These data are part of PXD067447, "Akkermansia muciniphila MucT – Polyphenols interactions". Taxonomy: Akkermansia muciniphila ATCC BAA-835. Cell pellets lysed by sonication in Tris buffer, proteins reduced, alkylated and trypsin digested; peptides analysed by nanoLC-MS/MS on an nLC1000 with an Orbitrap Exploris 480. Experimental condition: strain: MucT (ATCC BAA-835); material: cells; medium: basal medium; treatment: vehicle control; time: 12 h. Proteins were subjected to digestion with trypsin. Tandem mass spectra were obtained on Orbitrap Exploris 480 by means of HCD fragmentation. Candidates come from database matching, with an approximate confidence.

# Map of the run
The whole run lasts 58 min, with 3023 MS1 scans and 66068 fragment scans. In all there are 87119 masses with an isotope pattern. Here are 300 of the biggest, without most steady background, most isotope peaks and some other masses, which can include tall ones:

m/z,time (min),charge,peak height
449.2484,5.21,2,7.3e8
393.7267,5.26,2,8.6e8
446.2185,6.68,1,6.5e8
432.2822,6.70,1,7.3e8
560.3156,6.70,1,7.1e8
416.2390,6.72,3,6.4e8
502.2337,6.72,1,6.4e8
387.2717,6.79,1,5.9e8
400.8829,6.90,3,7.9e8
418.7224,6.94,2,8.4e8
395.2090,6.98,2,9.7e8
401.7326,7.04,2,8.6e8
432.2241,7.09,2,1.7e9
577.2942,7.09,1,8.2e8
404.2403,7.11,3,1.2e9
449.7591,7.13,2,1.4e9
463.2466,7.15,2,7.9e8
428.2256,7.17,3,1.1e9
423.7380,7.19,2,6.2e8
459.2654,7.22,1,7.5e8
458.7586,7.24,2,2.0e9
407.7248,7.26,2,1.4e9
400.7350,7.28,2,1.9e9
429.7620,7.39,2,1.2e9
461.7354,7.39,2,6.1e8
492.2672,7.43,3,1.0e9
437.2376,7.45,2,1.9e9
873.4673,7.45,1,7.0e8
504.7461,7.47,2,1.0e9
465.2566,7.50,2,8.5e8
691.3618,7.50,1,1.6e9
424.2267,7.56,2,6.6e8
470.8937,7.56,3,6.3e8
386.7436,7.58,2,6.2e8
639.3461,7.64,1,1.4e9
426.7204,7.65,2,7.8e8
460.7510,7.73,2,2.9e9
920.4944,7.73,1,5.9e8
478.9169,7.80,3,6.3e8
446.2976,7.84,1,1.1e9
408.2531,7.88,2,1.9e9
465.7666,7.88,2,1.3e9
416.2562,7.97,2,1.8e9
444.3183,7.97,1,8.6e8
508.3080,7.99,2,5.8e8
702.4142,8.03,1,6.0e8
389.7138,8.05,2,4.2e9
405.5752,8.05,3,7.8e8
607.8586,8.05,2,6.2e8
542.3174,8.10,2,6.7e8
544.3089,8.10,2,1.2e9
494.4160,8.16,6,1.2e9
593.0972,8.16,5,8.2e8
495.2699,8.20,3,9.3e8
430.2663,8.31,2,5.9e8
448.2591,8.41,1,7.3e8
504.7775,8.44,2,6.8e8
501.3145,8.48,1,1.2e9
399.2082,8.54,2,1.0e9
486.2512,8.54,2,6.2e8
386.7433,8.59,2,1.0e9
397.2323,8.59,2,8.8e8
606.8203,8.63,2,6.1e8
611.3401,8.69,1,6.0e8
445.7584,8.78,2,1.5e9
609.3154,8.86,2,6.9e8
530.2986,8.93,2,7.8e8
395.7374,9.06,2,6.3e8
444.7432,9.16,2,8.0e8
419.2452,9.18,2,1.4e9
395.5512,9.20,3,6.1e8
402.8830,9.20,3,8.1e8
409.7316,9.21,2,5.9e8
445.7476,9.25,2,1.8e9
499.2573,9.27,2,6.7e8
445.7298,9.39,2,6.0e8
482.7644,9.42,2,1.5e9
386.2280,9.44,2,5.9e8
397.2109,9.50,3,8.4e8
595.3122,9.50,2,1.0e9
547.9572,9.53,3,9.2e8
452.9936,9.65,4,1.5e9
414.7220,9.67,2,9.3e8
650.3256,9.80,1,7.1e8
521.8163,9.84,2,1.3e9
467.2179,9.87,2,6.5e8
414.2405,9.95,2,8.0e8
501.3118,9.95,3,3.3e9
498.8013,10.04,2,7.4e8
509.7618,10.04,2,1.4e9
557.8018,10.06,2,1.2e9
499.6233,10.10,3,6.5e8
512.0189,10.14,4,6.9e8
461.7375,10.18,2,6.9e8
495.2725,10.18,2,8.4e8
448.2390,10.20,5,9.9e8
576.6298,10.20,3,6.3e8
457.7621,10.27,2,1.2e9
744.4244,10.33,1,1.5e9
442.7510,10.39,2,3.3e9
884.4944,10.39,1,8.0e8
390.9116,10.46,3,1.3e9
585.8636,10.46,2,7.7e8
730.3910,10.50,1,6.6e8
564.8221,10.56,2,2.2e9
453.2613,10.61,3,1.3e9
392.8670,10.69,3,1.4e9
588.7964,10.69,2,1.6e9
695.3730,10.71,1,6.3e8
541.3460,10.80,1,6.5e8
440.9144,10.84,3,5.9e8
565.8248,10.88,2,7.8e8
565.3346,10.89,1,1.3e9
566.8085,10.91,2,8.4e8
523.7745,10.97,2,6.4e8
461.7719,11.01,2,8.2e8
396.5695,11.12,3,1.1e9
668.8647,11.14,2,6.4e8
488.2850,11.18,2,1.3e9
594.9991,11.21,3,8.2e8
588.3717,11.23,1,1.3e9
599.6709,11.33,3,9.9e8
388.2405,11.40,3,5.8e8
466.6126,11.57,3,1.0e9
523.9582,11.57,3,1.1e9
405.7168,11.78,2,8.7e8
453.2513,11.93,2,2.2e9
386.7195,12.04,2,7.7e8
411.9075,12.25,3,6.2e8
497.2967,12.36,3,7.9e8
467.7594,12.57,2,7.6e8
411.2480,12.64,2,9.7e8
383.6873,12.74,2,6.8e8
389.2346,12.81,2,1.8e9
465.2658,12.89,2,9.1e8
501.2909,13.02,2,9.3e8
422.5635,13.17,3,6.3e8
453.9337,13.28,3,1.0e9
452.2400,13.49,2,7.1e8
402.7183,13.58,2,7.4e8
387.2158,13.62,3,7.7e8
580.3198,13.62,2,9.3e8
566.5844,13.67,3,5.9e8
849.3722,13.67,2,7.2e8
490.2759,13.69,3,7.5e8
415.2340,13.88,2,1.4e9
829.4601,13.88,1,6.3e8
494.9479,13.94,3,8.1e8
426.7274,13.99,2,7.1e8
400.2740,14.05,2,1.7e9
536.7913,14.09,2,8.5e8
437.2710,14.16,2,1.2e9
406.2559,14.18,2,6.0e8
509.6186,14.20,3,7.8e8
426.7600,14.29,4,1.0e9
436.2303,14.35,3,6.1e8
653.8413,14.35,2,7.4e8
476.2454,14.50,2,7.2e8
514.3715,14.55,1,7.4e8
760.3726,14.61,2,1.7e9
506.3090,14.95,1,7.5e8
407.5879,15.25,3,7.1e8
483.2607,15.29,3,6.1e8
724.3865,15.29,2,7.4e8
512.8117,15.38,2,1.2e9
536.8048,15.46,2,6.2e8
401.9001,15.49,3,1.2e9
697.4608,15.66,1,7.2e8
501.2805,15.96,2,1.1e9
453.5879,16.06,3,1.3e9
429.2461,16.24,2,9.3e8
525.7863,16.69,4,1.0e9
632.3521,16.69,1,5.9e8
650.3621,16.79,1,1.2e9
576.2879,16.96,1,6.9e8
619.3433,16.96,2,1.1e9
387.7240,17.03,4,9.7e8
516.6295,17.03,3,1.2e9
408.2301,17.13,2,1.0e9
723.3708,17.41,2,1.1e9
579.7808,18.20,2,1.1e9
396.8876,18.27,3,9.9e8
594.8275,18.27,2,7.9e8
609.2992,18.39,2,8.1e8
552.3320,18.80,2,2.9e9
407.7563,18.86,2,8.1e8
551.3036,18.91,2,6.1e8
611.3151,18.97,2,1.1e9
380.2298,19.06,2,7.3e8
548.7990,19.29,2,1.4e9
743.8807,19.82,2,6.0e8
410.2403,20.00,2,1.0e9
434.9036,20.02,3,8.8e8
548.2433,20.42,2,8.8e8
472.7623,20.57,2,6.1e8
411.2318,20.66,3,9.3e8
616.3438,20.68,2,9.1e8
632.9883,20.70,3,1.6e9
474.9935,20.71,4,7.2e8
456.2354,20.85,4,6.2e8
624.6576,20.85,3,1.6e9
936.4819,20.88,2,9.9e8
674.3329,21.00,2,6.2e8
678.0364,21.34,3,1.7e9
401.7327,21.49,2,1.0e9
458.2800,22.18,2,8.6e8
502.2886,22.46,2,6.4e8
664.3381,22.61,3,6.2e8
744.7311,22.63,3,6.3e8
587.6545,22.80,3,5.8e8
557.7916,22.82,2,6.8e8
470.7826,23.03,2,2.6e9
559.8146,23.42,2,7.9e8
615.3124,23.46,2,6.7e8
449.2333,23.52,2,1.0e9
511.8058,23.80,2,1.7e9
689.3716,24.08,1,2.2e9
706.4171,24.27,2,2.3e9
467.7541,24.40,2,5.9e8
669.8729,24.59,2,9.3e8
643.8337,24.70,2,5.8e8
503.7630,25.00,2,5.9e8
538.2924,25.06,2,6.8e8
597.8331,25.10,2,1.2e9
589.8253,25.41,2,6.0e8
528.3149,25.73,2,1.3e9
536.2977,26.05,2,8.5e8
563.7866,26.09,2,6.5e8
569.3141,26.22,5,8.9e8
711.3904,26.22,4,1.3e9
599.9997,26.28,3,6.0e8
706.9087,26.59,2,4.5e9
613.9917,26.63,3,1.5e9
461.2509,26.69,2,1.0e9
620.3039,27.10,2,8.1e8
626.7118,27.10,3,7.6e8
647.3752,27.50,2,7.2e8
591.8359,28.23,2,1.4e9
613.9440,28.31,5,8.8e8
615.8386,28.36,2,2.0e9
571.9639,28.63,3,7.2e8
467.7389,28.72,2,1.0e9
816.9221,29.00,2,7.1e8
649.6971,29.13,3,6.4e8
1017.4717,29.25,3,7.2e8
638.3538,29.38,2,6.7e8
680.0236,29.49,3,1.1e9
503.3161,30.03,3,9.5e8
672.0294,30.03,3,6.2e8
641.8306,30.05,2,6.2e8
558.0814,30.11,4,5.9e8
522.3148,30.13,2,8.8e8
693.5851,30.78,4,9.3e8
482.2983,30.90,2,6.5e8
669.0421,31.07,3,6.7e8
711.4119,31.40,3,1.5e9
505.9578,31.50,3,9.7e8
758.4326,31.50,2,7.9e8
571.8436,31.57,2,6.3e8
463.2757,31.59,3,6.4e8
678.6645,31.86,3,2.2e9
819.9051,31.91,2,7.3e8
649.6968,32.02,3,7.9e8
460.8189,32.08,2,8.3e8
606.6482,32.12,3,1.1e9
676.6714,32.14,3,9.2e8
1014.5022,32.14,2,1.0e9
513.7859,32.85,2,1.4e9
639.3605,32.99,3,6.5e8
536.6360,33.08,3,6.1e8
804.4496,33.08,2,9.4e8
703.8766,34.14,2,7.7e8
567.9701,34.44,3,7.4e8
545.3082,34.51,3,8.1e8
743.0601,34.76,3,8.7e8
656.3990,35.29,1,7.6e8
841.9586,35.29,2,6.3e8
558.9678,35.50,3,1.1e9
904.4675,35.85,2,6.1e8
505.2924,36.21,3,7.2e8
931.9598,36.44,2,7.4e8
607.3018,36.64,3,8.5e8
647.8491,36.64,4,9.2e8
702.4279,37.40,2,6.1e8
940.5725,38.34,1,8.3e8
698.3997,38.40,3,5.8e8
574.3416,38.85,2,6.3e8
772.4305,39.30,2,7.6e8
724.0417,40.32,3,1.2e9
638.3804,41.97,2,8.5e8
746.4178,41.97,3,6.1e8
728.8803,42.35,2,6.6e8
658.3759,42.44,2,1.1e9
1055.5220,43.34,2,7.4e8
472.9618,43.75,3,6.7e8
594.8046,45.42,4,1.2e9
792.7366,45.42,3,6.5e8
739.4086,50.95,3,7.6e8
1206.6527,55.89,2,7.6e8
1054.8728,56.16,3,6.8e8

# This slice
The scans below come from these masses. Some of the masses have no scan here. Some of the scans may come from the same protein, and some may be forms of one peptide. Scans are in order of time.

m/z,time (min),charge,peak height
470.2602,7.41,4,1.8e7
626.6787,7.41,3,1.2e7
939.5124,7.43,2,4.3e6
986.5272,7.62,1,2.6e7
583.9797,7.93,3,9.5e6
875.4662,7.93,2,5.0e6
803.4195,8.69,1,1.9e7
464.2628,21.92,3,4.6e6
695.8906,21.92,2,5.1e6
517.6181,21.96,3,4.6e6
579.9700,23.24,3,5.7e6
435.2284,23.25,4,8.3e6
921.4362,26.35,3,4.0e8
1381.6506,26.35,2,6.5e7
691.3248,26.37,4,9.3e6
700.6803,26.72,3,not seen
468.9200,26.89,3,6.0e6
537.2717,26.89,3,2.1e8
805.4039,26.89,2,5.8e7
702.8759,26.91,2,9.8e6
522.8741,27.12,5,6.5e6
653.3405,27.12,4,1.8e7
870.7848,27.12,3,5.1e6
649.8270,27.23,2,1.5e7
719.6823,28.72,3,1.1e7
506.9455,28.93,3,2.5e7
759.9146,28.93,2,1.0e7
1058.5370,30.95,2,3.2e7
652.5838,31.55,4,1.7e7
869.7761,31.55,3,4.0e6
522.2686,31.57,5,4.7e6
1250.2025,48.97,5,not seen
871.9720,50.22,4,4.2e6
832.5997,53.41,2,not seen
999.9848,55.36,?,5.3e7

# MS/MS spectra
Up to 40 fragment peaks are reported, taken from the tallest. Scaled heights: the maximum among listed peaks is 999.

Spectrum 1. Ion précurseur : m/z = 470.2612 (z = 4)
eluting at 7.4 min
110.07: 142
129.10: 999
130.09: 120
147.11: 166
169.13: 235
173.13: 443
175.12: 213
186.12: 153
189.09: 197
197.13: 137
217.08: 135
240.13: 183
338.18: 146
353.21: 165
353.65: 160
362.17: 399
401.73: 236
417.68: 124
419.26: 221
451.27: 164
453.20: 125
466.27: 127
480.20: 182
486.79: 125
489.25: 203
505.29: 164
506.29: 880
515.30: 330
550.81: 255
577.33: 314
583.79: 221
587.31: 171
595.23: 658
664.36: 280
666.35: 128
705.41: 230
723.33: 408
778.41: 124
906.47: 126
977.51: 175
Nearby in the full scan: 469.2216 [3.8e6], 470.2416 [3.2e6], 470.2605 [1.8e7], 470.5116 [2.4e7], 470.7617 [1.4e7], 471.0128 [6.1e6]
Explained peaks: y(1) +K at 147.11; y(4) +SGK at 419.26; y(5) +S at 506.29; y(6) +A at 577.33; y(7) +S at 664.36; y(8) +N at 778.41; y(10) +GA at 906.47; y(11) +A at 977.51; y(11)^2 at 489.25; y(13)^2 +PV at 587.31; b(3) +TVH at 338.18; b(4) +K at 466.27; b(7) +PAA at 705.41; b(7)^2 at 353.21; b(8)^2 +P at 401.73; b(9)^2 +V at 451.27; b(10)^2 +A at 486.79; b(11)^2 +G at 515.30; b(12)^2 +A at 550.81; y(1)-H2O at 129.10; y(1)-NH3 at 130.09; a(2) at 173.13; int. PV-CO at 169.13; int. GK at 186.12; int. PV at 197.13; int. PAA at 240.13; Imm-H at 110.07
Candidates, best first:
1) TVHKPAAPVAGANSASSGKK	0.99
Source protein: ErfK/YbiS/YcfS/YnhG family protein (Amuc_0385, B2UNB2)

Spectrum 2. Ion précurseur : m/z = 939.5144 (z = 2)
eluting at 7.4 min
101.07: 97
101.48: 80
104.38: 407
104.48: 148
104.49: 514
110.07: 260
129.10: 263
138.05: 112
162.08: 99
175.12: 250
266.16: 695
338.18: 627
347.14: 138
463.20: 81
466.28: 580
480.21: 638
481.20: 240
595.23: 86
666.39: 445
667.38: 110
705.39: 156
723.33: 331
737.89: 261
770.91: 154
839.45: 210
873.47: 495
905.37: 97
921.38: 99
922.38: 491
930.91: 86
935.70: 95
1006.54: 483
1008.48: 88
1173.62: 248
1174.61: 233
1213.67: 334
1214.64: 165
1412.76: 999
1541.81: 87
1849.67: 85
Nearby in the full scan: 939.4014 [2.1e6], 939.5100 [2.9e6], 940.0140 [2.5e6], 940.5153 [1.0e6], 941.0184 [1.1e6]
Explained peaks: y(13) at 1173.62; y(16) +PAA at 1412.76; y(17)^2 +K at 770.91; y(18)^2 +H at 839.45; b(3) +TVH at 338.18; b(4) +K at 466.28; b(7) +PAA at 705.39; b(13) at 1214.64; y(1)-H2O at 129.10; Imm-H at 110.07
Candidates, best first:
1) TVHKPAAPVAGANSASSGKK	0.90
Source protein: ErfK/YbiS/YcfS/YnhG family protein (Amuc_0385, B2UNB2)

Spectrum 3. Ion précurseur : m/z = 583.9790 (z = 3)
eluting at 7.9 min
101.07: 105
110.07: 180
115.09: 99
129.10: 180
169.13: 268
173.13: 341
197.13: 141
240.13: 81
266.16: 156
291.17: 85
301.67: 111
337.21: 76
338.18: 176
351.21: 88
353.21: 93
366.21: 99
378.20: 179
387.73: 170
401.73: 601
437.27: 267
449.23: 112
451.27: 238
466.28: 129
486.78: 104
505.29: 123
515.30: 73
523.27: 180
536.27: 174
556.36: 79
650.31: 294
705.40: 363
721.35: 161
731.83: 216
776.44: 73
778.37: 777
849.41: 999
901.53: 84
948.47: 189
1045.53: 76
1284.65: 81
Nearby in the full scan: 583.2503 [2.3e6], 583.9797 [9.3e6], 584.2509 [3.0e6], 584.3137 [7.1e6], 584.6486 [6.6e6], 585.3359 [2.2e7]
Relative to scan 2, this peptide measures about 128.10 Da lighter. Recurring here: that scan's b(3), b(4) and b(7). Moved by the same mass: that scan's y(13) to 1045.53 (y(12) here), y(16) to 1284.65 (y(15) here).
Explained peaks: y(3) +SGK at 291.17; y(4) +S at 378.20; y(5) +A at 449.23; y(6) +S at 536.27; y(7) +N at 650.31; y(8) +A at 721.35; y(9) +G at 778.37; y(10) +A at 849.41; y(11) +V at 948.47; y(12) +P at 1045.53; y(12)^2 at 523.27; y(15) +PAA at 1284.65; b(3) +TVH at 338.18; b(4) +K at 466.28; b(7) +PAA at 705.40; b(7)^2 at 353.21; b(8)^2 +P at 401.73; b(9) +V at 901.53; b(9)^2 at 451.27; b(10)^2 +A at 486.78; b(11)^2 +G at 515.30; y(1)-H2O at 129.10; a(2) at 173.13; int. PV-CO at 169.13; int. PV at 197.13; int. PAA at 240.13; int. HK at 266.16; Imm-H at 110.07
Candidates, best first:
1) TVHKPAAPVAGANSASSGK	0.99
Source protein: ErfK/YbiS/YcfS/YnhG family protein (Amuc_0385, B2UNB2)

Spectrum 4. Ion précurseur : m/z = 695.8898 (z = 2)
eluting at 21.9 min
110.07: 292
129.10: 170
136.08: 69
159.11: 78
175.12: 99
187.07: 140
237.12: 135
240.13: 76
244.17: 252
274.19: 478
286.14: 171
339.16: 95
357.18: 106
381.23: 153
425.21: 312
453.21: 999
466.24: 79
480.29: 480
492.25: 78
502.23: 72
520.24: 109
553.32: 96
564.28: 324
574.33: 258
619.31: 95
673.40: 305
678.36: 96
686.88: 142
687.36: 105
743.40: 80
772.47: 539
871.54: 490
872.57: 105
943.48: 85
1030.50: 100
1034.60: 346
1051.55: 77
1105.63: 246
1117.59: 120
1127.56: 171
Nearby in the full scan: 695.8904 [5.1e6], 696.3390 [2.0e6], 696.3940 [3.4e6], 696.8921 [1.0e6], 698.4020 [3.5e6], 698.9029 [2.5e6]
Explained peaks: y(1) +R at 175.12; y(2) +V at 274.19; y(5) +GKD at 574.33; y(6) +V at 673.40; y(7) +V at 772.47; y(8) +V at 871.54; y(9) +Y at 1034.60; y(10) +A at 1105.63; y(10)^2 at 553.32; b(2) +EG at 187.07; b(3) +V at 286.14; b(4) +A at 357.18; b(5) +Y at 520.24; b(6) +V at 619.31; b(11) at 1117.59; b(4)-H2O at 339.16; b(5)-H2O at 502.23; a(5) at 492.25; Imm-Y at 136.08
Candidates, best first:
1) EGVAYVVVGKDVR	0.99
Source protein: tRNA-specific 2-thiouridylase MnmA (mnmA, B2UPK4)
Probably co-isolated: TYPSAEFGLNHR (2+, m/z 696.34): y(6) at 743.40; y(8) at 943.48; y(9) at 1030.50; y(10) at 1127.56

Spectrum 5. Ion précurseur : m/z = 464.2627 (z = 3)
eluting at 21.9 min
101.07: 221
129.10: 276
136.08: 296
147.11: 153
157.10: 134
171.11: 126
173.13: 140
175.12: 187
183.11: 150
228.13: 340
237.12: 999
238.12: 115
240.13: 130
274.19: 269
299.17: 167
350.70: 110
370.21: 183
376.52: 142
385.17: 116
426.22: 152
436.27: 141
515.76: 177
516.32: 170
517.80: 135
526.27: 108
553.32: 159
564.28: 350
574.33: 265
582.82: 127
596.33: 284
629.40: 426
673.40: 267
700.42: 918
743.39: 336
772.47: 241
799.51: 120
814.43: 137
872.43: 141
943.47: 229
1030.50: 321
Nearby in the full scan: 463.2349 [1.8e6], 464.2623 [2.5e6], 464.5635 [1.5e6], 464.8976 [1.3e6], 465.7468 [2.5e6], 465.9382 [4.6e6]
The same neutral mass as scan 4, at another charge and at about the same time. Recurring here: scan 4's y(1), y(2), y(5), y(6), y(7) and y(10)^2.
Explained peaks: y(1) +R at 175.12; y(2) +V at 274.19; y(5) +GKD at 574.33; y(6) +V at 673.40; y(7) +V at 772.47; y(8)^2 +V at 436.27; y(9)^2 +Y at 517.80; y(10)^2 +A at 553.32; int. GVA at 228.13; Imm-Y at 136.08
Candidates, best first:
1) EGVAYVVVGKDVR	0.99
Source protein: tRNA-specific 2-thiouridylase MnmA (mnmA, B2UPK4)
Probably co-isolated: TYPSAEFGLNHR (3+, m/z 464.56): y(3) at 426.22; y(5) at 596.33; y(6) at 743.39; y(8) at 943.47; y(9) at 1030.50

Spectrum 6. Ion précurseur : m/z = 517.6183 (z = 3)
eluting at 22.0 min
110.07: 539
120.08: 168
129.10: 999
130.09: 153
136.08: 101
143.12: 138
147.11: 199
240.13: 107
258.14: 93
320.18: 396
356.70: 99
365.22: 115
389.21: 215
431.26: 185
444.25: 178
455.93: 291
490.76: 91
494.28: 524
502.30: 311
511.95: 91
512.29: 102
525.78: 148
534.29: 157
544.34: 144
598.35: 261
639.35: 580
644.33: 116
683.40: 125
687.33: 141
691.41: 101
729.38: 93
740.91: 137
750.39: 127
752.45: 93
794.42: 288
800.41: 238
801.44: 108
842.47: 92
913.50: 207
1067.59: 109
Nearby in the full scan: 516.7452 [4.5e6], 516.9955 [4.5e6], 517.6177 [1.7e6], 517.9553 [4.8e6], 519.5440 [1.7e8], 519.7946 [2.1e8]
Explained peaks: y(1) +K at 147.11; y(4) +GQV at 431.26; y(5) +I at 544.34; y(6) +F at 691.41; y(7) +C at 794.42; b(2)^2 +KK at 129.10; b(6) at 644.33; y(1)-NH3 at 130.09; Imm-F at 120.08
Candidates, best first:
1) KKDSQGICFIGQVK	0.99
Source protein: tRNA-specific 2-thiouridylase MnmA (mnmA, B2UPK4)

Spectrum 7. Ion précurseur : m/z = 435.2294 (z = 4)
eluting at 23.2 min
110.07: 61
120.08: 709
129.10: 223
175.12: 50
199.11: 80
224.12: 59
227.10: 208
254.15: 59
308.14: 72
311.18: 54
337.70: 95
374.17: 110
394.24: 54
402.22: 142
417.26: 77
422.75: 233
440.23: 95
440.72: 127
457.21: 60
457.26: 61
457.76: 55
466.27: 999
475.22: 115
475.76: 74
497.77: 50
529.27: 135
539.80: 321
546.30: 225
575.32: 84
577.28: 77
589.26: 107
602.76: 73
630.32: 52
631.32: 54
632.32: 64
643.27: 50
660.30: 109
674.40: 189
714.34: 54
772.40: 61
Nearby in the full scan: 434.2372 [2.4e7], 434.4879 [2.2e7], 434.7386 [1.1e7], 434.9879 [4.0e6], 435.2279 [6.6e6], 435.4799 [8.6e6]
Explained peaks: y(3) +NRK at 417.26; y(4) +E at 546.30; y(5) +K at 674.40; y(5)^2 at 337.70; y(6)^2 +L at 394.24; y(7)^2 +G at 422.75; y(8)^2 +S at 466.27; y(8)^3 at 311.18; y(9)^2 +F at 539.80; y(10)^2 +A at 575.32; b(2) +PE at 227.10; b(3) +F at 374.17; b(4) +T at 475.22; b(5) +N at 589.26; b(6) +A at 660.30; y(1)-H2O at 129.10; y(4)-NH3 at 529.27; y(8)-H2O^2 at 457.26; y(8)-NH3^2 at 457.76; b(4)-H2O at 457.21; b(6)-NH3 at 643.27; a(2) at 199.11; Imm-F at 120.08
Candidates, best first:
1) PEFTNAFSGLKENRK	0.99
Source protein: Rubrerythrin diiron-binding domain-containing protein (Amuc_2055, B2UP94)

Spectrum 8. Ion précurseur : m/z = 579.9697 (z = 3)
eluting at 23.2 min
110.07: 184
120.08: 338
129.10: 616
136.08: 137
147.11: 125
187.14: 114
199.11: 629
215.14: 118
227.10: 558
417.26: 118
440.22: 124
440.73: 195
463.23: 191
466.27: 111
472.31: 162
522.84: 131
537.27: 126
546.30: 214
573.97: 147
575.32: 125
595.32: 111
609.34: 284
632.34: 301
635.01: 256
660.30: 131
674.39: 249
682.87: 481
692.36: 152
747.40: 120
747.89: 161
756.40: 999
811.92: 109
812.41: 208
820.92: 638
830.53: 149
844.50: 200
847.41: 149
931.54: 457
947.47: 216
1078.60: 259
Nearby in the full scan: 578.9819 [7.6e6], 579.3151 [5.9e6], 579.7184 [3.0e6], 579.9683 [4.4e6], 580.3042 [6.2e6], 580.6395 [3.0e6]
The same neutral mass as scan 7, at another charge and at about the same time. Recurring here: scan 7's b(2), b(6), y(3), y(4), y(5), y(8)^2 and y(10)^2.
Explained peaks: y(1) +K at 147.11; y(3) +NR at 417.26; y(4) +E at 546.30; y(5) +K at 674.39; y(7) +GL at 844.50; y(8) +S at 931.54; y(8)^2 at 466.27; y(9) +F at 1078.60; y(10)^2 +A at 575.32; y(11)^2 +N at 632.34; y(12)^2 +T at 682.87; y(13)^2 +F at 756.40; y(14)^2 +E at 820.92; b(2) +PE at 227.10; b(6) at 660.30; y(1)-H2O at 129.10; y(13)-H2O^2 at 747.40; y(13)-NH3^2 at 747.89; y(14)-H2O^2 at 811.92; y(14)-NH3^2 at 812.41; a(2) at 199.11; precursor-H2O^3 at 573.97; Imm-F at 120.08
Candidates, best first:
1) PEFTNAFSGLKENRK	0.99
Source protein: Rubrerythrin diiron-binding domain-containing protein (Amuc_2055, B2UP94)

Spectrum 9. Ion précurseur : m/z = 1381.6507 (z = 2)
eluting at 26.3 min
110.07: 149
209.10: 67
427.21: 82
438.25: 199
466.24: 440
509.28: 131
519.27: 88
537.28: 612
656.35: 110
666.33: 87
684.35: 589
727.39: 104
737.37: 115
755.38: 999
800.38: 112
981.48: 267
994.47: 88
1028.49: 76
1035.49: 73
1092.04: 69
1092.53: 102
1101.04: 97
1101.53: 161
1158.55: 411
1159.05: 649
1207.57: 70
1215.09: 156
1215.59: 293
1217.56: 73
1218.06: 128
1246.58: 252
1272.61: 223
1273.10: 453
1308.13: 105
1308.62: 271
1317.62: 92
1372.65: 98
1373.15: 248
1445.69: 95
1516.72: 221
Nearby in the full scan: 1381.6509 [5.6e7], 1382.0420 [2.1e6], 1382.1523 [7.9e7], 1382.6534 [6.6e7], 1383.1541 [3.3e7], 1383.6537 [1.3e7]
Explained peaks: y(12) at 1246.58; y(13) +A at 1317.62; y(23)^2 at 1217.56; b(5) at 466.24; b(6) +A at 537.28; b(7) +F at 684.35; b(8) +A at 755.38; b(10) +PE at 981.48; b(12) +PE at 1207.57; b(13) +T at 1308.62; b(14) +H at 1445.69; b(15) +A at 1516.72; b(22)^2 at 1101.04; b(23)^2 +D at 1158.55; b(24)^2 +I at 1215.09; b(25)^2 +D at 1272.61; b(26)^2 +A at 1308.13; b(6)-H2O at 519.27; b(7)-H2O at 666.33; b(8)-H2O at 737.37; b(21)-H2O^2 at 1035.49; b(22)-H2O^2 at 1092.04; b(22)-NH3^2 at 1092.53; a(5) at 438.25; a(6) at 509.28; a(7) at 656.35; a(8) at 727.39; precursor-H2O^2 at 1372.65; precursor-NH3^2 at 1373.15; int. HA at 209.10; int. HAFA at 427.21; Imm-H at 110.07; b(23)^2 isotope at 1159.05; b(24)^2 isotope at 1215.59; y(23)^2 isotope at 1218.06; b(25)^2 isotope at 1273.10
Candidates, best first:
1) AASVHAFAPEPETHAPASQSTLDIDAE	0.99
Source protein: Polymer-forming cytoskeletal protein (Amuc_1454, B2UL03)

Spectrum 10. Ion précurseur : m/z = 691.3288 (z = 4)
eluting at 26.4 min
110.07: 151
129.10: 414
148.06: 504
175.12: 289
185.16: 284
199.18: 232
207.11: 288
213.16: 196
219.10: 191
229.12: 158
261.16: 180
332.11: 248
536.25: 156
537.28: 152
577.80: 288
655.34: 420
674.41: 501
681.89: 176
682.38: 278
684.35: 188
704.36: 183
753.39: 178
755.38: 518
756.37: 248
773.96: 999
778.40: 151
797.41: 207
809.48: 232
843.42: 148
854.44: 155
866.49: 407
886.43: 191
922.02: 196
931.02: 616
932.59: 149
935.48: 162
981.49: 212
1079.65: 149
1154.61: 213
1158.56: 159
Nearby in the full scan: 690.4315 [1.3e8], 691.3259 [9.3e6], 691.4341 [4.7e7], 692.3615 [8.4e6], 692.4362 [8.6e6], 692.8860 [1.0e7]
Same neutral mass as scan 9, in a different charge state and at about the same time. Recurring here: that scan's b(6), b(7), b(8), b(10) and b(23)^2.
Explained peaks: y(1) +E at 148.06; y(2) +A at 219.10; b(6) at 537.28; b(7) +F at 684.35; b(8) +A at 755.38; b(10) +PE at 981.49; b(18)^2 at 886.43; b(23)^2 at 1158.56; int. PETHA at 536.25; Imm-H at 110.07
Candidates, best first:
1) AASVHAFAPEPETHAPASQSTLDIDAE	0.90
Source protein: Polymer-forming cytoskeletal protein (Amuc_1454, B2UL03)

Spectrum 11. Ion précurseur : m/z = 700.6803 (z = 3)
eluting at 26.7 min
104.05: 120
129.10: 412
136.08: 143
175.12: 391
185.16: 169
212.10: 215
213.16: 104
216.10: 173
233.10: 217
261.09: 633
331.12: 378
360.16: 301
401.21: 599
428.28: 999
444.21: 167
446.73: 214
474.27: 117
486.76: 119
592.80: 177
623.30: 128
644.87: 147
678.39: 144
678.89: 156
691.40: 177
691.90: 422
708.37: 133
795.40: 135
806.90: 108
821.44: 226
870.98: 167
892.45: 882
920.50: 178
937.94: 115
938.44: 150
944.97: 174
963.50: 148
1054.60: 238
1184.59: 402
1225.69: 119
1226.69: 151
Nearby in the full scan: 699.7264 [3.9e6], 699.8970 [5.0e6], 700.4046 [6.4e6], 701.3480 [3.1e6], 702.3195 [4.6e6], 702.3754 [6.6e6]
Explained peaks: y(1) +R at 175.12; y(4) +PTT at 474.27; y(6) +YA at 708.37; y(7) +S at 795.40; y(8) +P at 892.45; y(8)^2 at 446.73; y(9) +A at 963.50; b(2) +SQ at 216.10; b(3) +D at 331.12; b(4) +I at 444.21; int. PEPVAE at 623.30; Imm-Y at 136.08
Candidates, best first:
1) SQDIPEPVAEAAPSYAPTTR	0.90
Source protein: Polymer-forming cytoskeletal protein (Amuc_1454, B2UL03)

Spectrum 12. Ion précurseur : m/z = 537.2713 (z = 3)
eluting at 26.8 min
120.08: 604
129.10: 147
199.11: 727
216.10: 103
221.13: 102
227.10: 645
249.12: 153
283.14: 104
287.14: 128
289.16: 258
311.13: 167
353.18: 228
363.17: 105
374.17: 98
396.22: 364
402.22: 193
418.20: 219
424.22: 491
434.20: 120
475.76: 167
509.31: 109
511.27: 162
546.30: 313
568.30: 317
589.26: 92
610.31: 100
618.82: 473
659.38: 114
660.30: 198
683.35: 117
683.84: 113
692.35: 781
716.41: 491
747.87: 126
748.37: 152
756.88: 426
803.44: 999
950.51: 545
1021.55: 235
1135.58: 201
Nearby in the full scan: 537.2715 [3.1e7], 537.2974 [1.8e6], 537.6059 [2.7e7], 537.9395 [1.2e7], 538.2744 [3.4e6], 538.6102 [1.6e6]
Against scan 8, this peptide measures about 128.10 Da lighter. Recurring here: that scan's b(2) and b(6). Shifted by that mass: scan 8's y(3) to 289.16 (y(2) here), y(4) to 418.20 (y(3) here), y(5) to 546.30 (y(4) here), y(7) to 716.41 (y(6) here), y(8) to 803.44 (y(7) here).
Explained peaks: y(2) +NR at 289.16; y(3) +E at 418.20; y(4) +K at 546.30; y(5) +L at 659.38; y(6) +G at 716.41; y(7) +S at 803.44; y(7)^2 at 402.22; y(8) +F at 950.51; y(8)^2 at 475.76; y(9) +A at 1021.55; y(9)^2 at 511.27; y(10) +N at 1135.58; y(10)^2 at 568.30; y(11)^2 +T at 618.82; y(12)^2 +F at 692.35; y(13)^2 +E at 756.88; b(2) +PE at 227.10; b(3) +F at 374.17; b(5) +TN at 589.26; b(6) +A at 660.30; y(11)-NH3^2 at 610.31; y(12)-H2O^2 at 683.35; y(12)-NH3^2 at 683.84; y(13)-H2O^2 at 747.87; y(13)-NH3^2 at 748.37; a(2) at 199.11; int. TN at 216.10; int. FT-CO at 221.13; int. FT at 249.12; int. TNA at 287.14; int. FTN at 363.17; int. FTNA at 434.20; Imm-F at 120.08
Candidates, best first:
1) PEFTNAFSGLKENR	0.99
Source protein: Rubrerythrin diiron-binding domain-containing protein (Amuc_2055, B2UP94)

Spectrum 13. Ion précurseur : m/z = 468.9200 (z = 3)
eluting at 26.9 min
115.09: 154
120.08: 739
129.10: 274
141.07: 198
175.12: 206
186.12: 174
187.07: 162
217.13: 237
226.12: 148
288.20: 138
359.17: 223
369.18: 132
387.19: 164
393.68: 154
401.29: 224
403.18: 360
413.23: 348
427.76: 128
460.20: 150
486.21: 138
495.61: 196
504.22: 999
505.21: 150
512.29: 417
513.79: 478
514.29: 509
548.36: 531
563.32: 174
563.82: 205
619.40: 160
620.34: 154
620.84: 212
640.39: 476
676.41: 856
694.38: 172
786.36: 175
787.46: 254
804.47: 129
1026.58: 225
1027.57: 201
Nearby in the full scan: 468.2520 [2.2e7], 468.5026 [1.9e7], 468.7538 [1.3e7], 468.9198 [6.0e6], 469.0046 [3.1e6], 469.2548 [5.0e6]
Explained peaks: y(1) +R at 175.12; y(2) +L at 288.20; y(3) +I at 401.29; y(4) +F at 548.36; y(5) +A at 619.40; y(6) +G at 676.41; y(7) +Q at 804.47; b(3) +RMD at 403.18; b(4) +T at 504.22; b(7) +PQG at 786.36; b(7)^2 at 393.68; b(4)-H2O at 486.21; int. PQ at 226.12; Imm-F at 120.08
Candidates, best first:
1) RMDTPQGAFILR	0.99
Source protein: tRNA-specific 2-thiouridylase MnmA (mnmA, B2UPK4)
Probably co-isolated: ADVTPFNVGDTIKVHTR (4+, m/z 468.25): b(2) at 187.07; b(4) at 387.19; y(3) at 413.23; y(4) at 512.29; y(5) at 640.39

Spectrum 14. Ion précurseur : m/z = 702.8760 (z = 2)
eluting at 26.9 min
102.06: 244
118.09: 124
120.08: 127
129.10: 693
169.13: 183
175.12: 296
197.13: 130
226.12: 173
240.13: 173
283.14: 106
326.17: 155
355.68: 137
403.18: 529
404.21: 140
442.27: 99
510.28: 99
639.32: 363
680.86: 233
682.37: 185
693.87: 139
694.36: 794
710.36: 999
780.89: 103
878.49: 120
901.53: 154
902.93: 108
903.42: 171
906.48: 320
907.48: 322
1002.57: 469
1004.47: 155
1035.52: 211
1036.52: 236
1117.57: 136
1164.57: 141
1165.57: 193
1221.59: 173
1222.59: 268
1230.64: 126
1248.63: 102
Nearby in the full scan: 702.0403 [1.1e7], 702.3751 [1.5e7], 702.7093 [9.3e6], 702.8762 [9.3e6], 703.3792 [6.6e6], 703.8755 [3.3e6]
Explained peaks: y(1) +R at 175.12; y(8) at 901.53; y(9) +T at 1002.57; y(11) +MD at 1248.63; b(3) +RMD at 403.18; b(9) at 1004.47; b(11) +IL at 1230.64; precursor-H2O^2 at 693.87; precursor-NH3^2 at 694.36; int. PQG at 283.14; Imm-F at 120.08
Candidates, best first:
1) RMDTPQGAFILR	0.99
Source protein: tRNA-specific 2-thiouridylase MnmA (mnmA, B2UPK4)

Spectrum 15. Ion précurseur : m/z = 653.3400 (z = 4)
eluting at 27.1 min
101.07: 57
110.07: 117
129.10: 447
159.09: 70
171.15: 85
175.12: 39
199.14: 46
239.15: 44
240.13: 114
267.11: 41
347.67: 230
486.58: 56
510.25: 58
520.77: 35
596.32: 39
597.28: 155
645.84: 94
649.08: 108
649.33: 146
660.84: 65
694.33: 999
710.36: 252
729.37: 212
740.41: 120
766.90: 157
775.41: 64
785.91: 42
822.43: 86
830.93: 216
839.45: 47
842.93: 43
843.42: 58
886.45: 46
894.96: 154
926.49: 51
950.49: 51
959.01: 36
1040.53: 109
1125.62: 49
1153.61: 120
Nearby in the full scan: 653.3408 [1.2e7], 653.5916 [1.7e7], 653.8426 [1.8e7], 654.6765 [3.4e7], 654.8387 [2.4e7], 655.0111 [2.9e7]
Explained peaks: y(1) +R at 175.12; y(4) +GMF at 510.25; y(5) +S at 597.28; y(6) +P at 694.33; y(6)^2 at 347.67; y(7) +K at 822.43; y(8) +Q at 950.49; y(10)^2 +LQ at 596.32; y(11)^2 +E at 660.84; y(12)^2 +H at 729.37; y(12)^3 at 486.58; y(13)^2 +I at 785.91; y(14)^2 +N at 842.93; b(2) +VV at 199.14; b(7) at 740.41; b(8) +W at 926.49; b(9) +N at 1040.53; b(9)^2 at 520.77; b(10) +I at 1153.61; b(11)^2 +H at 645.84; b(12)^2 +E at 710.36; b(13)^2 +L at 766.90; b(14)^2 +Q at 830.93; b(15)^2 +Q at 894.96; b(16)^2 +K at 959.01; b(15)-NH3^2 at 886.45; a(2) at 171.15; a(10) at 1125.62; precursor-NH3^4 at 649.08; int. HE at 267.11; Imm-Q at 101.07; Imm-H at 110.07; Imm-W at 159.09; precursor-NH3^4 isotope at 649.33
Candidates, best first:
1) VVVRDGNWNIHELQQKPSGMFR	0.99
Source protein: ErfK/YbiS/YcfS/YnhG family protein (Amuc_0385, B2UNB2)

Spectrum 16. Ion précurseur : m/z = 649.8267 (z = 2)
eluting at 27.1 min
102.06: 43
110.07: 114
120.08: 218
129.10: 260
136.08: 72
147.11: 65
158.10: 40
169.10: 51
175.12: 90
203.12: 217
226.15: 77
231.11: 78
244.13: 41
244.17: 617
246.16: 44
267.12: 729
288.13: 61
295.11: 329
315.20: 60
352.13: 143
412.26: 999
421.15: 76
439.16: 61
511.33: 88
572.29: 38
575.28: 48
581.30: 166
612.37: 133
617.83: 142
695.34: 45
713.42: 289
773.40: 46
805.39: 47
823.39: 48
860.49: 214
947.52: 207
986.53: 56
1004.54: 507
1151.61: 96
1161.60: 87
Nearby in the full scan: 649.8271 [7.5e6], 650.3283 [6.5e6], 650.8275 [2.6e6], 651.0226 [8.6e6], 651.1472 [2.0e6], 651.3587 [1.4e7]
Explained peaks: y(1) +K at 147.11; y(2) +P at 244.17; y(3) +A at 315.20; y(4) +P at 412.26; y(5) +V at 511.33; y(6) +T at 612.37; y(7) +T at 713.42; y(8) +F at 860.49; y(9) +S at 947.52; y(10) +G at 1004.54; y(11) +F at 1151.61; b(2) +M[+15.9949]F at 295.11; b(3) +G at 352.13; b(4) +S at 439.16; y(1)-H2O at 129.10; y(2)-H2O at 226.15; y(10)-H2O at 986.53; b(2)-CH4SO at 231.11; b(3)-CH4SO at 288.13; b(4)-H2O at 421.15; b(8)-CH4SO at 823.39; a(2) at 267.12; precursor-CH4SO^2 at 617.83; int. PA at 169.10; Imm-F at 120.08
Candidates, best first:
1) M[+15.9949]FGSFTTVPAPK	0.99
Source protein: Polymer-forming cytoskeletal protein (Amuc_1454, B2UL03)

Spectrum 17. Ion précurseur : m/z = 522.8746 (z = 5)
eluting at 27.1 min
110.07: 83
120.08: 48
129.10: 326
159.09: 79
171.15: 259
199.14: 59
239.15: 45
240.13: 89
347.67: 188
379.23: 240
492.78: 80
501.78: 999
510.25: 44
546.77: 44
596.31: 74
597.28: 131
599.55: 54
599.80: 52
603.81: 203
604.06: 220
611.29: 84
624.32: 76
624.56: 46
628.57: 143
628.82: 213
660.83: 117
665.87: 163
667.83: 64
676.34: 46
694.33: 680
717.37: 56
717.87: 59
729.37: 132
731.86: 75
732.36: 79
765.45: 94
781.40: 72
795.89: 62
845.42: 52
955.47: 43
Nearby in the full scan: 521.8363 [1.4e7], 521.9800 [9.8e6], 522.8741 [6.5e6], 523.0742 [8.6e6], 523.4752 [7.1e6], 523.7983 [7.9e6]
The same neutral mass as scan 15, in a different charge state and at about the same time. Shared peaks include scan 15's b(2), y(4), y(5), y(6), y(6)^2 and y(12)^2.
Explained peaks: y(4) at 510.25; y(5) +S at 597.28; y(6) +P at 694.33; y(6)^2 at 347.67; y(12)^2 at 729.37; y(15)^3 +WNI at 624.32; b(2) +VV at 199.14; a(2) at 171.15; Imm-H at 110.07; Imm-F at 120.08; Imm-W at 159.09
Candidates, best first:
1) VVVRDGNWNIHELQQKPSGMFR	0.90
Source protein: ErfK/YbiS/YcfS/YnhG family protein (Amuc_0385, B2UNB2)

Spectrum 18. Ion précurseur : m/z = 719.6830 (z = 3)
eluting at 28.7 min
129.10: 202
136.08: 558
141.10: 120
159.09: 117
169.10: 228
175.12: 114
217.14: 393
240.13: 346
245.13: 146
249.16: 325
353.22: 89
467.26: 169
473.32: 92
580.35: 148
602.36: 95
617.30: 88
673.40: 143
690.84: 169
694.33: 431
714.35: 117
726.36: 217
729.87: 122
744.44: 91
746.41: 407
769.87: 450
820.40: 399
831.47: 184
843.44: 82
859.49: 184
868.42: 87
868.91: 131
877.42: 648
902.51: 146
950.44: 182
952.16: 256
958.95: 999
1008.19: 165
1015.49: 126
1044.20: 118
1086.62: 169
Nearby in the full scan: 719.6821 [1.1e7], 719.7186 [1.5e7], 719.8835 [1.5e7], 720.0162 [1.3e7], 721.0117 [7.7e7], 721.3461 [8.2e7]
Explained peaks: y(1) +R at 175.12; y(6) at 694.33; Imm-W at 159.09
Candidates, best first:
1) DGNWNIHELQQKPSGMFR	0.60
2) another sequence or form	0.40
Source protein: ErfK/YbiS/YcfS/YnhG family protein (Amuc_0385, B2UNB2), if the peptide is right

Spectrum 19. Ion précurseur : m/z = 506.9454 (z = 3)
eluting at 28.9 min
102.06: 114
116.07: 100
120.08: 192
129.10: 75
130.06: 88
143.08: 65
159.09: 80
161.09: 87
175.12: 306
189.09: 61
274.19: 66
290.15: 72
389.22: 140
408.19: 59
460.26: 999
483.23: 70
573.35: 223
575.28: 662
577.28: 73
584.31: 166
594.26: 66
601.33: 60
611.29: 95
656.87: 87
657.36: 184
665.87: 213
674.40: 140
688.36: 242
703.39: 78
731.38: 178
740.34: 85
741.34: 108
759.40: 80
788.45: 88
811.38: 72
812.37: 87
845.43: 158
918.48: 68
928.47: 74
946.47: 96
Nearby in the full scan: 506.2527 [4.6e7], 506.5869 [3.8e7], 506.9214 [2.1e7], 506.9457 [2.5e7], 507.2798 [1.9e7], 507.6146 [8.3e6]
Explained peaks: y(1) +R at 175.12; y(2) +V at 274.19; y(3) +W at 460.26; y(4) +I at 573.35; y(5) +T at 674.40; y(6) +N at 788.45; y(11)^2 at 665.87; b(2) +ST at 189.09; b(6) at 584.31; b(7) +F at 731.38; b(8) +N at 845.43; b(9) +T at 946.47; y(7)-NH3 at 918.48; y(11)-H2O^2 at 656.87; b(9)-H2O at 928.47; a(2) at 161.09; a(7) at 703.39; Imm-F at 120.08; Imm-W at 159.09
Candidates, best first:
1) STARPAFNTIWVR	0.99
Source protein: DUF1573 domain-containing protein (Amuc_0191, B2UM86)
Probably co-isolated: EGKWQEALDAVDR (3+, m/z 506.25): y(2) at 290.15; y(3) at 389.22; y(5) at 575.28; y(6) at 688.36; y(7) at 759.40

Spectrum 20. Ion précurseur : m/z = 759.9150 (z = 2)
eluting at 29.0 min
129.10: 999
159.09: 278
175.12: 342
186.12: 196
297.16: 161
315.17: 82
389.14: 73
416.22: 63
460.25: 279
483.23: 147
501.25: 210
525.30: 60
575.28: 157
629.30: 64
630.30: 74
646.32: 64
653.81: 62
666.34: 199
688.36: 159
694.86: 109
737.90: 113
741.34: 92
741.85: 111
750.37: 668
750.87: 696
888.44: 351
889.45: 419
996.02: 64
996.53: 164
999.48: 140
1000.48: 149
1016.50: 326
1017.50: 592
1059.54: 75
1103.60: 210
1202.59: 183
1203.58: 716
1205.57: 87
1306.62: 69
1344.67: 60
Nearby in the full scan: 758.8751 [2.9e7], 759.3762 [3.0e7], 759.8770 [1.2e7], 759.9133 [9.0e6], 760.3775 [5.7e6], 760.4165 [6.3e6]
Explained peaks: y(1) +R at 175.12; y(9) at 1103.60; b(4) at 416.22; b(10) at 1059.54; Imm-W at 159.09
Candidates, best first:
1) STARPAFNTIWVR	0.90
Source protein: DUF1573 domain-containing protein (Amuc_0191, B2UM86)
Probably co-isolated: EGKWQEALDAVDR (2+, m/z 758.87): y(4) at 460.25; b(4) at 501.25; y(5) at 575.28; y(6) at 688.36; y(8) at 888.44; y(9) at 1016.50

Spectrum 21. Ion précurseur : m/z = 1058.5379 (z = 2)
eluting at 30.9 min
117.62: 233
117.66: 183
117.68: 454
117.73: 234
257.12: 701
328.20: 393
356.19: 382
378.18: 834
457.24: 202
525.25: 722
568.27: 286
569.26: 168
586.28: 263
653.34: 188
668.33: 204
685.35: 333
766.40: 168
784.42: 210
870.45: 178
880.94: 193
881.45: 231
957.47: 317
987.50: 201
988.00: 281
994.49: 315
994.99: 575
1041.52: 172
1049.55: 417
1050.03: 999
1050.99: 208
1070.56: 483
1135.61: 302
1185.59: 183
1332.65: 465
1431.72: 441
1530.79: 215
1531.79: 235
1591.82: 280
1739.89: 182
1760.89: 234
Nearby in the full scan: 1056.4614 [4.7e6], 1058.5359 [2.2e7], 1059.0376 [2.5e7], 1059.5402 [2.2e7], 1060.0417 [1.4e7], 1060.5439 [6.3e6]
Explained peaks: no assignments
Candidates, best first: unassigned

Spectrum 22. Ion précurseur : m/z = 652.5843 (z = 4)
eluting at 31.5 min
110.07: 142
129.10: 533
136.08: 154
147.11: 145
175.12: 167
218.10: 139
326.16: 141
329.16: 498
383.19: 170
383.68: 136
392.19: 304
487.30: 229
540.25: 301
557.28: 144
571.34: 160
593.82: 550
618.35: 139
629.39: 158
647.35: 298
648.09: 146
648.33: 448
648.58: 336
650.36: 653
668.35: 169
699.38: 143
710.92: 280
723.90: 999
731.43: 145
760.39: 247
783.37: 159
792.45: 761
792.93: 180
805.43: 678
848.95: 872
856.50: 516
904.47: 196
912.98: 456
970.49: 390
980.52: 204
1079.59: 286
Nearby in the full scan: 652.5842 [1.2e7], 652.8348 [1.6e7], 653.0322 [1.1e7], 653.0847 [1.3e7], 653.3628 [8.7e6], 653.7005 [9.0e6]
Explained peaks: y(1) +R at 175.12; y(4) +QIA at 487.30; y(6) +PD at 699.38; y(10)^2 at 593.82; y(11)^2 +L at 650.36; y(12)^2 +F at 723.90; y(13)^2 +Y at 805.43; y(14)^2 +S at 848.95; y(15)^2 +Q at 912.98; y(16)^2 +D at 970.49; y(19)^3 +PNK at 760.39; b(3) +GRD at 329.16; b(5) +PN at 540.25; b(6) +K at 668.35; b(7) +D at 783.37; b(7)^2 at 392.19; y(15)-NH3^2 at 904.47; b(6)-NH3^2 at 326.16; b(7)-H2O^2 at 383.19; b(7)-NH3^2 at 383.68; precursor-H2O^4 at 648.09; precursor-NH3^4 at 648.33; Imm-Y at 136.08; precursor-NH3^4 isotope at 648.58
Candidates, best first:
1) GRDPNKDQSYFLSLMRPDQIAR	0.99
Source protein: tRNA-specific 2-thiouridylase MnmA (mnmA, B2UPK4)

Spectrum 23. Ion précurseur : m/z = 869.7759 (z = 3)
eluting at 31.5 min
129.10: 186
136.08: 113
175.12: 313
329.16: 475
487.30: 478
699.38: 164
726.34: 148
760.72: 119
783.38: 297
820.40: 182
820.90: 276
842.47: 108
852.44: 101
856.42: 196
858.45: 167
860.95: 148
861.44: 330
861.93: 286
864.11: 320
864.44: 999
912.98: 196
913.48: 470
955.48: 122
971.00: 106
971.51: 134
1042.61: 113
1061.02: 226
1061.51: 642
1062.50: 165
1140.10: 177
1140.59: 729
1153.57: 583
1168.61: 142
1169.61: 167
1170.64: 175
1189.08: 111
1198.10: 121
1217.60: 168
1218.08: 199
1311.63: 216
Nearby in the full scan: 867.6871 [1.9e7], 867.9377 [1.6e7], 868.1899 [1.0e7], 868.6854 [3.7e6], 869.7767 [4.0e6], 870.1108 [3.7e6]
The same neutral mass as scan 22, in a different charge state and at about the same time. Shared peaks include scan 22's b(3), b(7), y(1), y(4), y(6) and y(15)^2.
Explained peaks: y(1) +R at 175.12; y(4) +QIA at 487.30; y(6) +PD at 699.38; y(15)^2 at 912.98; y(19)^2 at 1140.10; b(3) +GRD at 329.16; b(7) at 783.38; b(18)^2 at 1061.02; y(10)-H2O at 1168.61; y(10)-NH3 at 1169.61; y(20)-NH3^2 at 1189.08; precursor-NH3^3 at 864.11; Imm-Y at 136.08
Candidates, best first:
1) GRDPNKDQSYFLSLMRPDQIAR	0.60
2) another sequence or form	0.40
Source protein: tRNA-specific 2-thiouridylase MnmA (mnmA, B2UPK4), if the peptide is right

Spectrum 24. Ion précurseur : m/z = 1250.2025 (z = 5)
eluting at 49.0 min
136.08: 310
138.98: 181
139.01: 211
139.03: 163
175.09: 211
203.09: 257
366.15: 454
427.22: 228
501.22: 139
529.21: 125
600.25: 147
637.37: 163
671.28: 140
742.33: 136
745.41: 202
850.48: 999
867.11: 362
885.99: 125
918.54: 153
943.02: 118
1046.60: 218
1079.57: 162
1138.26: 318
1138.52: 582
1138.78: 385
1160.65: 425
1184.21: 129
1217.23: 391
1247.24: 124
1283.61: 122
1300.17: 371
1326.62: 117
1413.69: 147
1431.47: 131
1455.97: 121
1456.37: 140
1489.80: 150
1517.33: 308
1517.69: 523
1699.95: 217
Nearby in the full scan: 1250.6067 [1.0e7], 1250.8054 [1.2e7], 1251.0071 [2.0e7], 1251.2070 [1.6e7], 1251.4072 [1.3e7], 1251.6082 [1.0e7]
Explained peaks: no assignments
Candidates, best first: unidentified

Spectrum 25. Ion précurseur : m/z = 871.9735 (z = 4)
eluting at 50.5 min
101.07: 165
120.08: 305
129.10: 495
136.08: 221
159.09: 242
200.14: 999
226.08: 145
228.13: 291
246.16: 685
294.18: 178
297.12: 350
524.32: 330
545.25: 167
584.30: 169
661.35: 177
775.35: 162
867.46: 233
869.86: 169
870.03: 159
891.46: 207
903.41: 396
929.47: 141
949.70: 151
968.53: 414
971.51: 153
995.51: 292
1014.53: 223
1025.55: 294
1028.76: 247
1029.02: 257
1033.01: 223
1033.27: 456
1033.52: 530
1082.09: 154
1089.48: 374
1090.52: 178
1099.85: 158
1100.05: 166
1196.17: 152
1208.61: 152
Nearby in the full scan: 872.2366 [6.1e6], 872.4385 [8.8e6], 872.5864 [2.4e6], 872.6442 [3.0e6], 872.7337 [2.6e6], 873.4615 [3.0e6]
Explained peaks: no assignments
Candidates, best first: unidentified

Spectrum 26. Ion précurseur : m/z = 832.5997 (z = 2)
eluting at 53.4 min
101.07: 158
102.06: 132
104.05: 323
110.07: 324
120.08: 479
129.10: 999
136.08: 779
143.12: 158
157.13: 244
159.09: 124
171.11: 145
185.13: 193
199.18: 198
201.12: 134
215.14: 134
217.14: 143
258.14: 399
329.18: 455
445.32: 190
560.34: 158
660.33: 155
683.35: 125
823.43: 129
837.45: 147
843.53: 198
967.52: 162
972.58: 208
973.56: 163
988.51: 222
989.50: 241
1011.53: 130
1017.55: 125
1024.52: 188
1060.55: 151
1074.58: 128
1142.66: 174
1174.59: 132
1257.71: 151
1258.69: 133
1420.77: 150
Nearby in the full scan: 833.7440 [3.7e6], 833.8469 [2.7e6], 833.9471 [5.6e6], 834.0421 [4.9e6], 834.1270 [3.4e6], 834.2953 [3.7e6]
Explained peaks: no assignments
Candidates, best first: not identified

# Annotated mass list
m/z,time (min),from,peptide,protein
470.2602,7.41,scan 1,TVHKPAAPVAGANSASSGKK,ErfK/YbiS/YcfS/YnhG family protein (B2UNB2)
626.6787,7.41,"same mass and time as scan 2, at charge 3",TVHKPAAPVAGANSASSGKK,ErfK/YbiS/YcfS/YnhG family protein (B2UNB2)
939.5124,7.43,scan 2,TVHKPAAPVAGANSASSGKK,ErfK/YbiS/YcfS/YnhG family protein (B2UNB2)
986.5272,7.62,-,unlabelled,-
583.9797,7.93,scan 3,TVHKPAAPVAGANSASSGK,ErfK/YbiS/YcfS/YnhG family protein (B2UNB2)
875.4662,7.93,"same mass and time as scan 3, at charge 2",TVHKPAAPVAGANSASSGK,ErfK/YbiS/YcfS/YnhG family protein (B2UNB2)
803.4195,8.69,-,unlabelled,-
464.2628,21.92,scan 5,EGVAYVVVGKDVR,mnmA
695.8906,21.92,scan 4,EGVAYVVVGKDVR,mnmA
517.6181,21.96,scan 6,KKDSQGICFIGQVK,mnmA
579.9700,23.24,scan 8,PEFTNAFSGLKENRK,Rubrerythrin diiron-binding domain-containing protein (B2UP94)
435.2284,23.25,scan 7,PEFTNAFSGLKENRK,Rubrerythrin diiron-binding domain-containing protein (B2UP94)
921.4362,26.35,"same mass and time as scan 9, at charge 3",AASVHAFAPEPETHAPASQSTLDIDAE,Polymer-forming cytoskeletal protein (B2UL03)
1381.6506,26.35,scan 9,AASVHAFAPEPETHAPASQSTLDIDAE,Polymer-forming cytoskeletal protein (B2UL03)
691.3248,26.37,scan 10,AASVHAFAPEPETHAPASQSTLDIDAE,Polymer-forming cytoskeletal protein (B2UL03)
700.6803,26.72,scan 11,SQDIPEPVAEAAPSYAPTTR,Polymer-forming cytoskeletal protein (B2UL03)
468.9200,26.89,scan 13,RMDTPQGAFILR,mnmA
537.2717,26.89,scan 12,PEFTNAFSGLKENR,Rubrerythrin diiron-binding domain-containing protein (B2UP94)
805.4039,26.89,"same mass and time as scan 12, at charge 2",PEFTNAFSGLKENR,Rubrerythrin diiron-binding domain-containing protein (B2UP94)
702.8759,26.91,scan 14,RMDTPQGAFILR,mnmA
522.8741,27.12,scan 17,VVVRDGNWNIHELQQKPSGMFR,ErfK/YbiS/YcfS/YnhG family protein (B2UNB2)
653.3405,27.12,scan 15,VVVRDGNWNIHELQQKPSGMFR,ErfK/YbiS/YcfS/YnhG family protein (B2UNB2)
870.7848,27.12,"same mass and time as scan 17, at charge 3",VVVRDGNWNIHELQQKPSGMFR,ErfK/YbiS/YcfS/YnhG family protein (B2UNB2)
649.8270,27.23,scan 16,M[+15.9949]FGSFTTVPAPK,Polymer-forming cytoskeletal protein (B2UL03)
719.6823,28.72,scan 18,DGNWNIHELQQKPSGMFR (uncertain),"ErfK/YbiS/YcfS/YnhG family protein (B2UNB2), if the peptide is right"
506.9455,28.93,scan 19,STARPAFNTIWVR,DUF1573 domain-containing protein (B2UM86)
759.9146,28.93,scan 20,STARPAFNTIWVR,DUF1573 domain-containing protein (B2UM86)
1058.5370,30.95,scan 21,unlabelled,-
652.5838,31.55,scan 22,GRDPNKDQSYFLSLMRPDQIAR,mnmA
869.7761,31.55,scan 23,GRDPNKDQSYFLSLMRPDQIAR (uncertain),"mnmA, if the peptide is right"
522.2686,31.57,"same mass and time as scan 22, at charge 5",GRDPNKDQSYFLSLMRPDQIAR,mnmA
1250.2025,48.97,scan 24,unlabelled,-
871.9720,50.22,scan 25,unlabelled,-
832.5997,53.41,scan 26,unlabelled,-
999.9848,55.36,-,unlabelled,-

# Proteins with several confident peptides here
- Scans 1, 2, 3, 15 and 17: 3 peptides of ErfK/YbiS/YcfS/YnhG family protein (Amuc_0385, B2UNB2). These scans cover residues 204-245 of its 292 residues. Scan 18 may belong here too.
- Scans 4, 5, 6, 13, 14 and 22: 4 peptides of tRNA-specific 2-thiouridylase MnmA (mnmA, B2UPK4). These scans cover residues 128-161, 188-201 and 249-261 of its 357 residues. Scan 23 may belong here too.
- Scans 7, 8 and 12: 2 peptides of Rubrerythrin diiron-binding domain-containing protein (Amuc_2055, B2UP94). These scans cover residues 2-16 of its 114 residues.
- Scans 9, 10, 11 and 16: 3 peptides of Polymer-forming cytoskeletal protein (Amuc_1454, B2UL03). These scans cover residues 1-12, 29-48 and 169-195 of its 195 residues.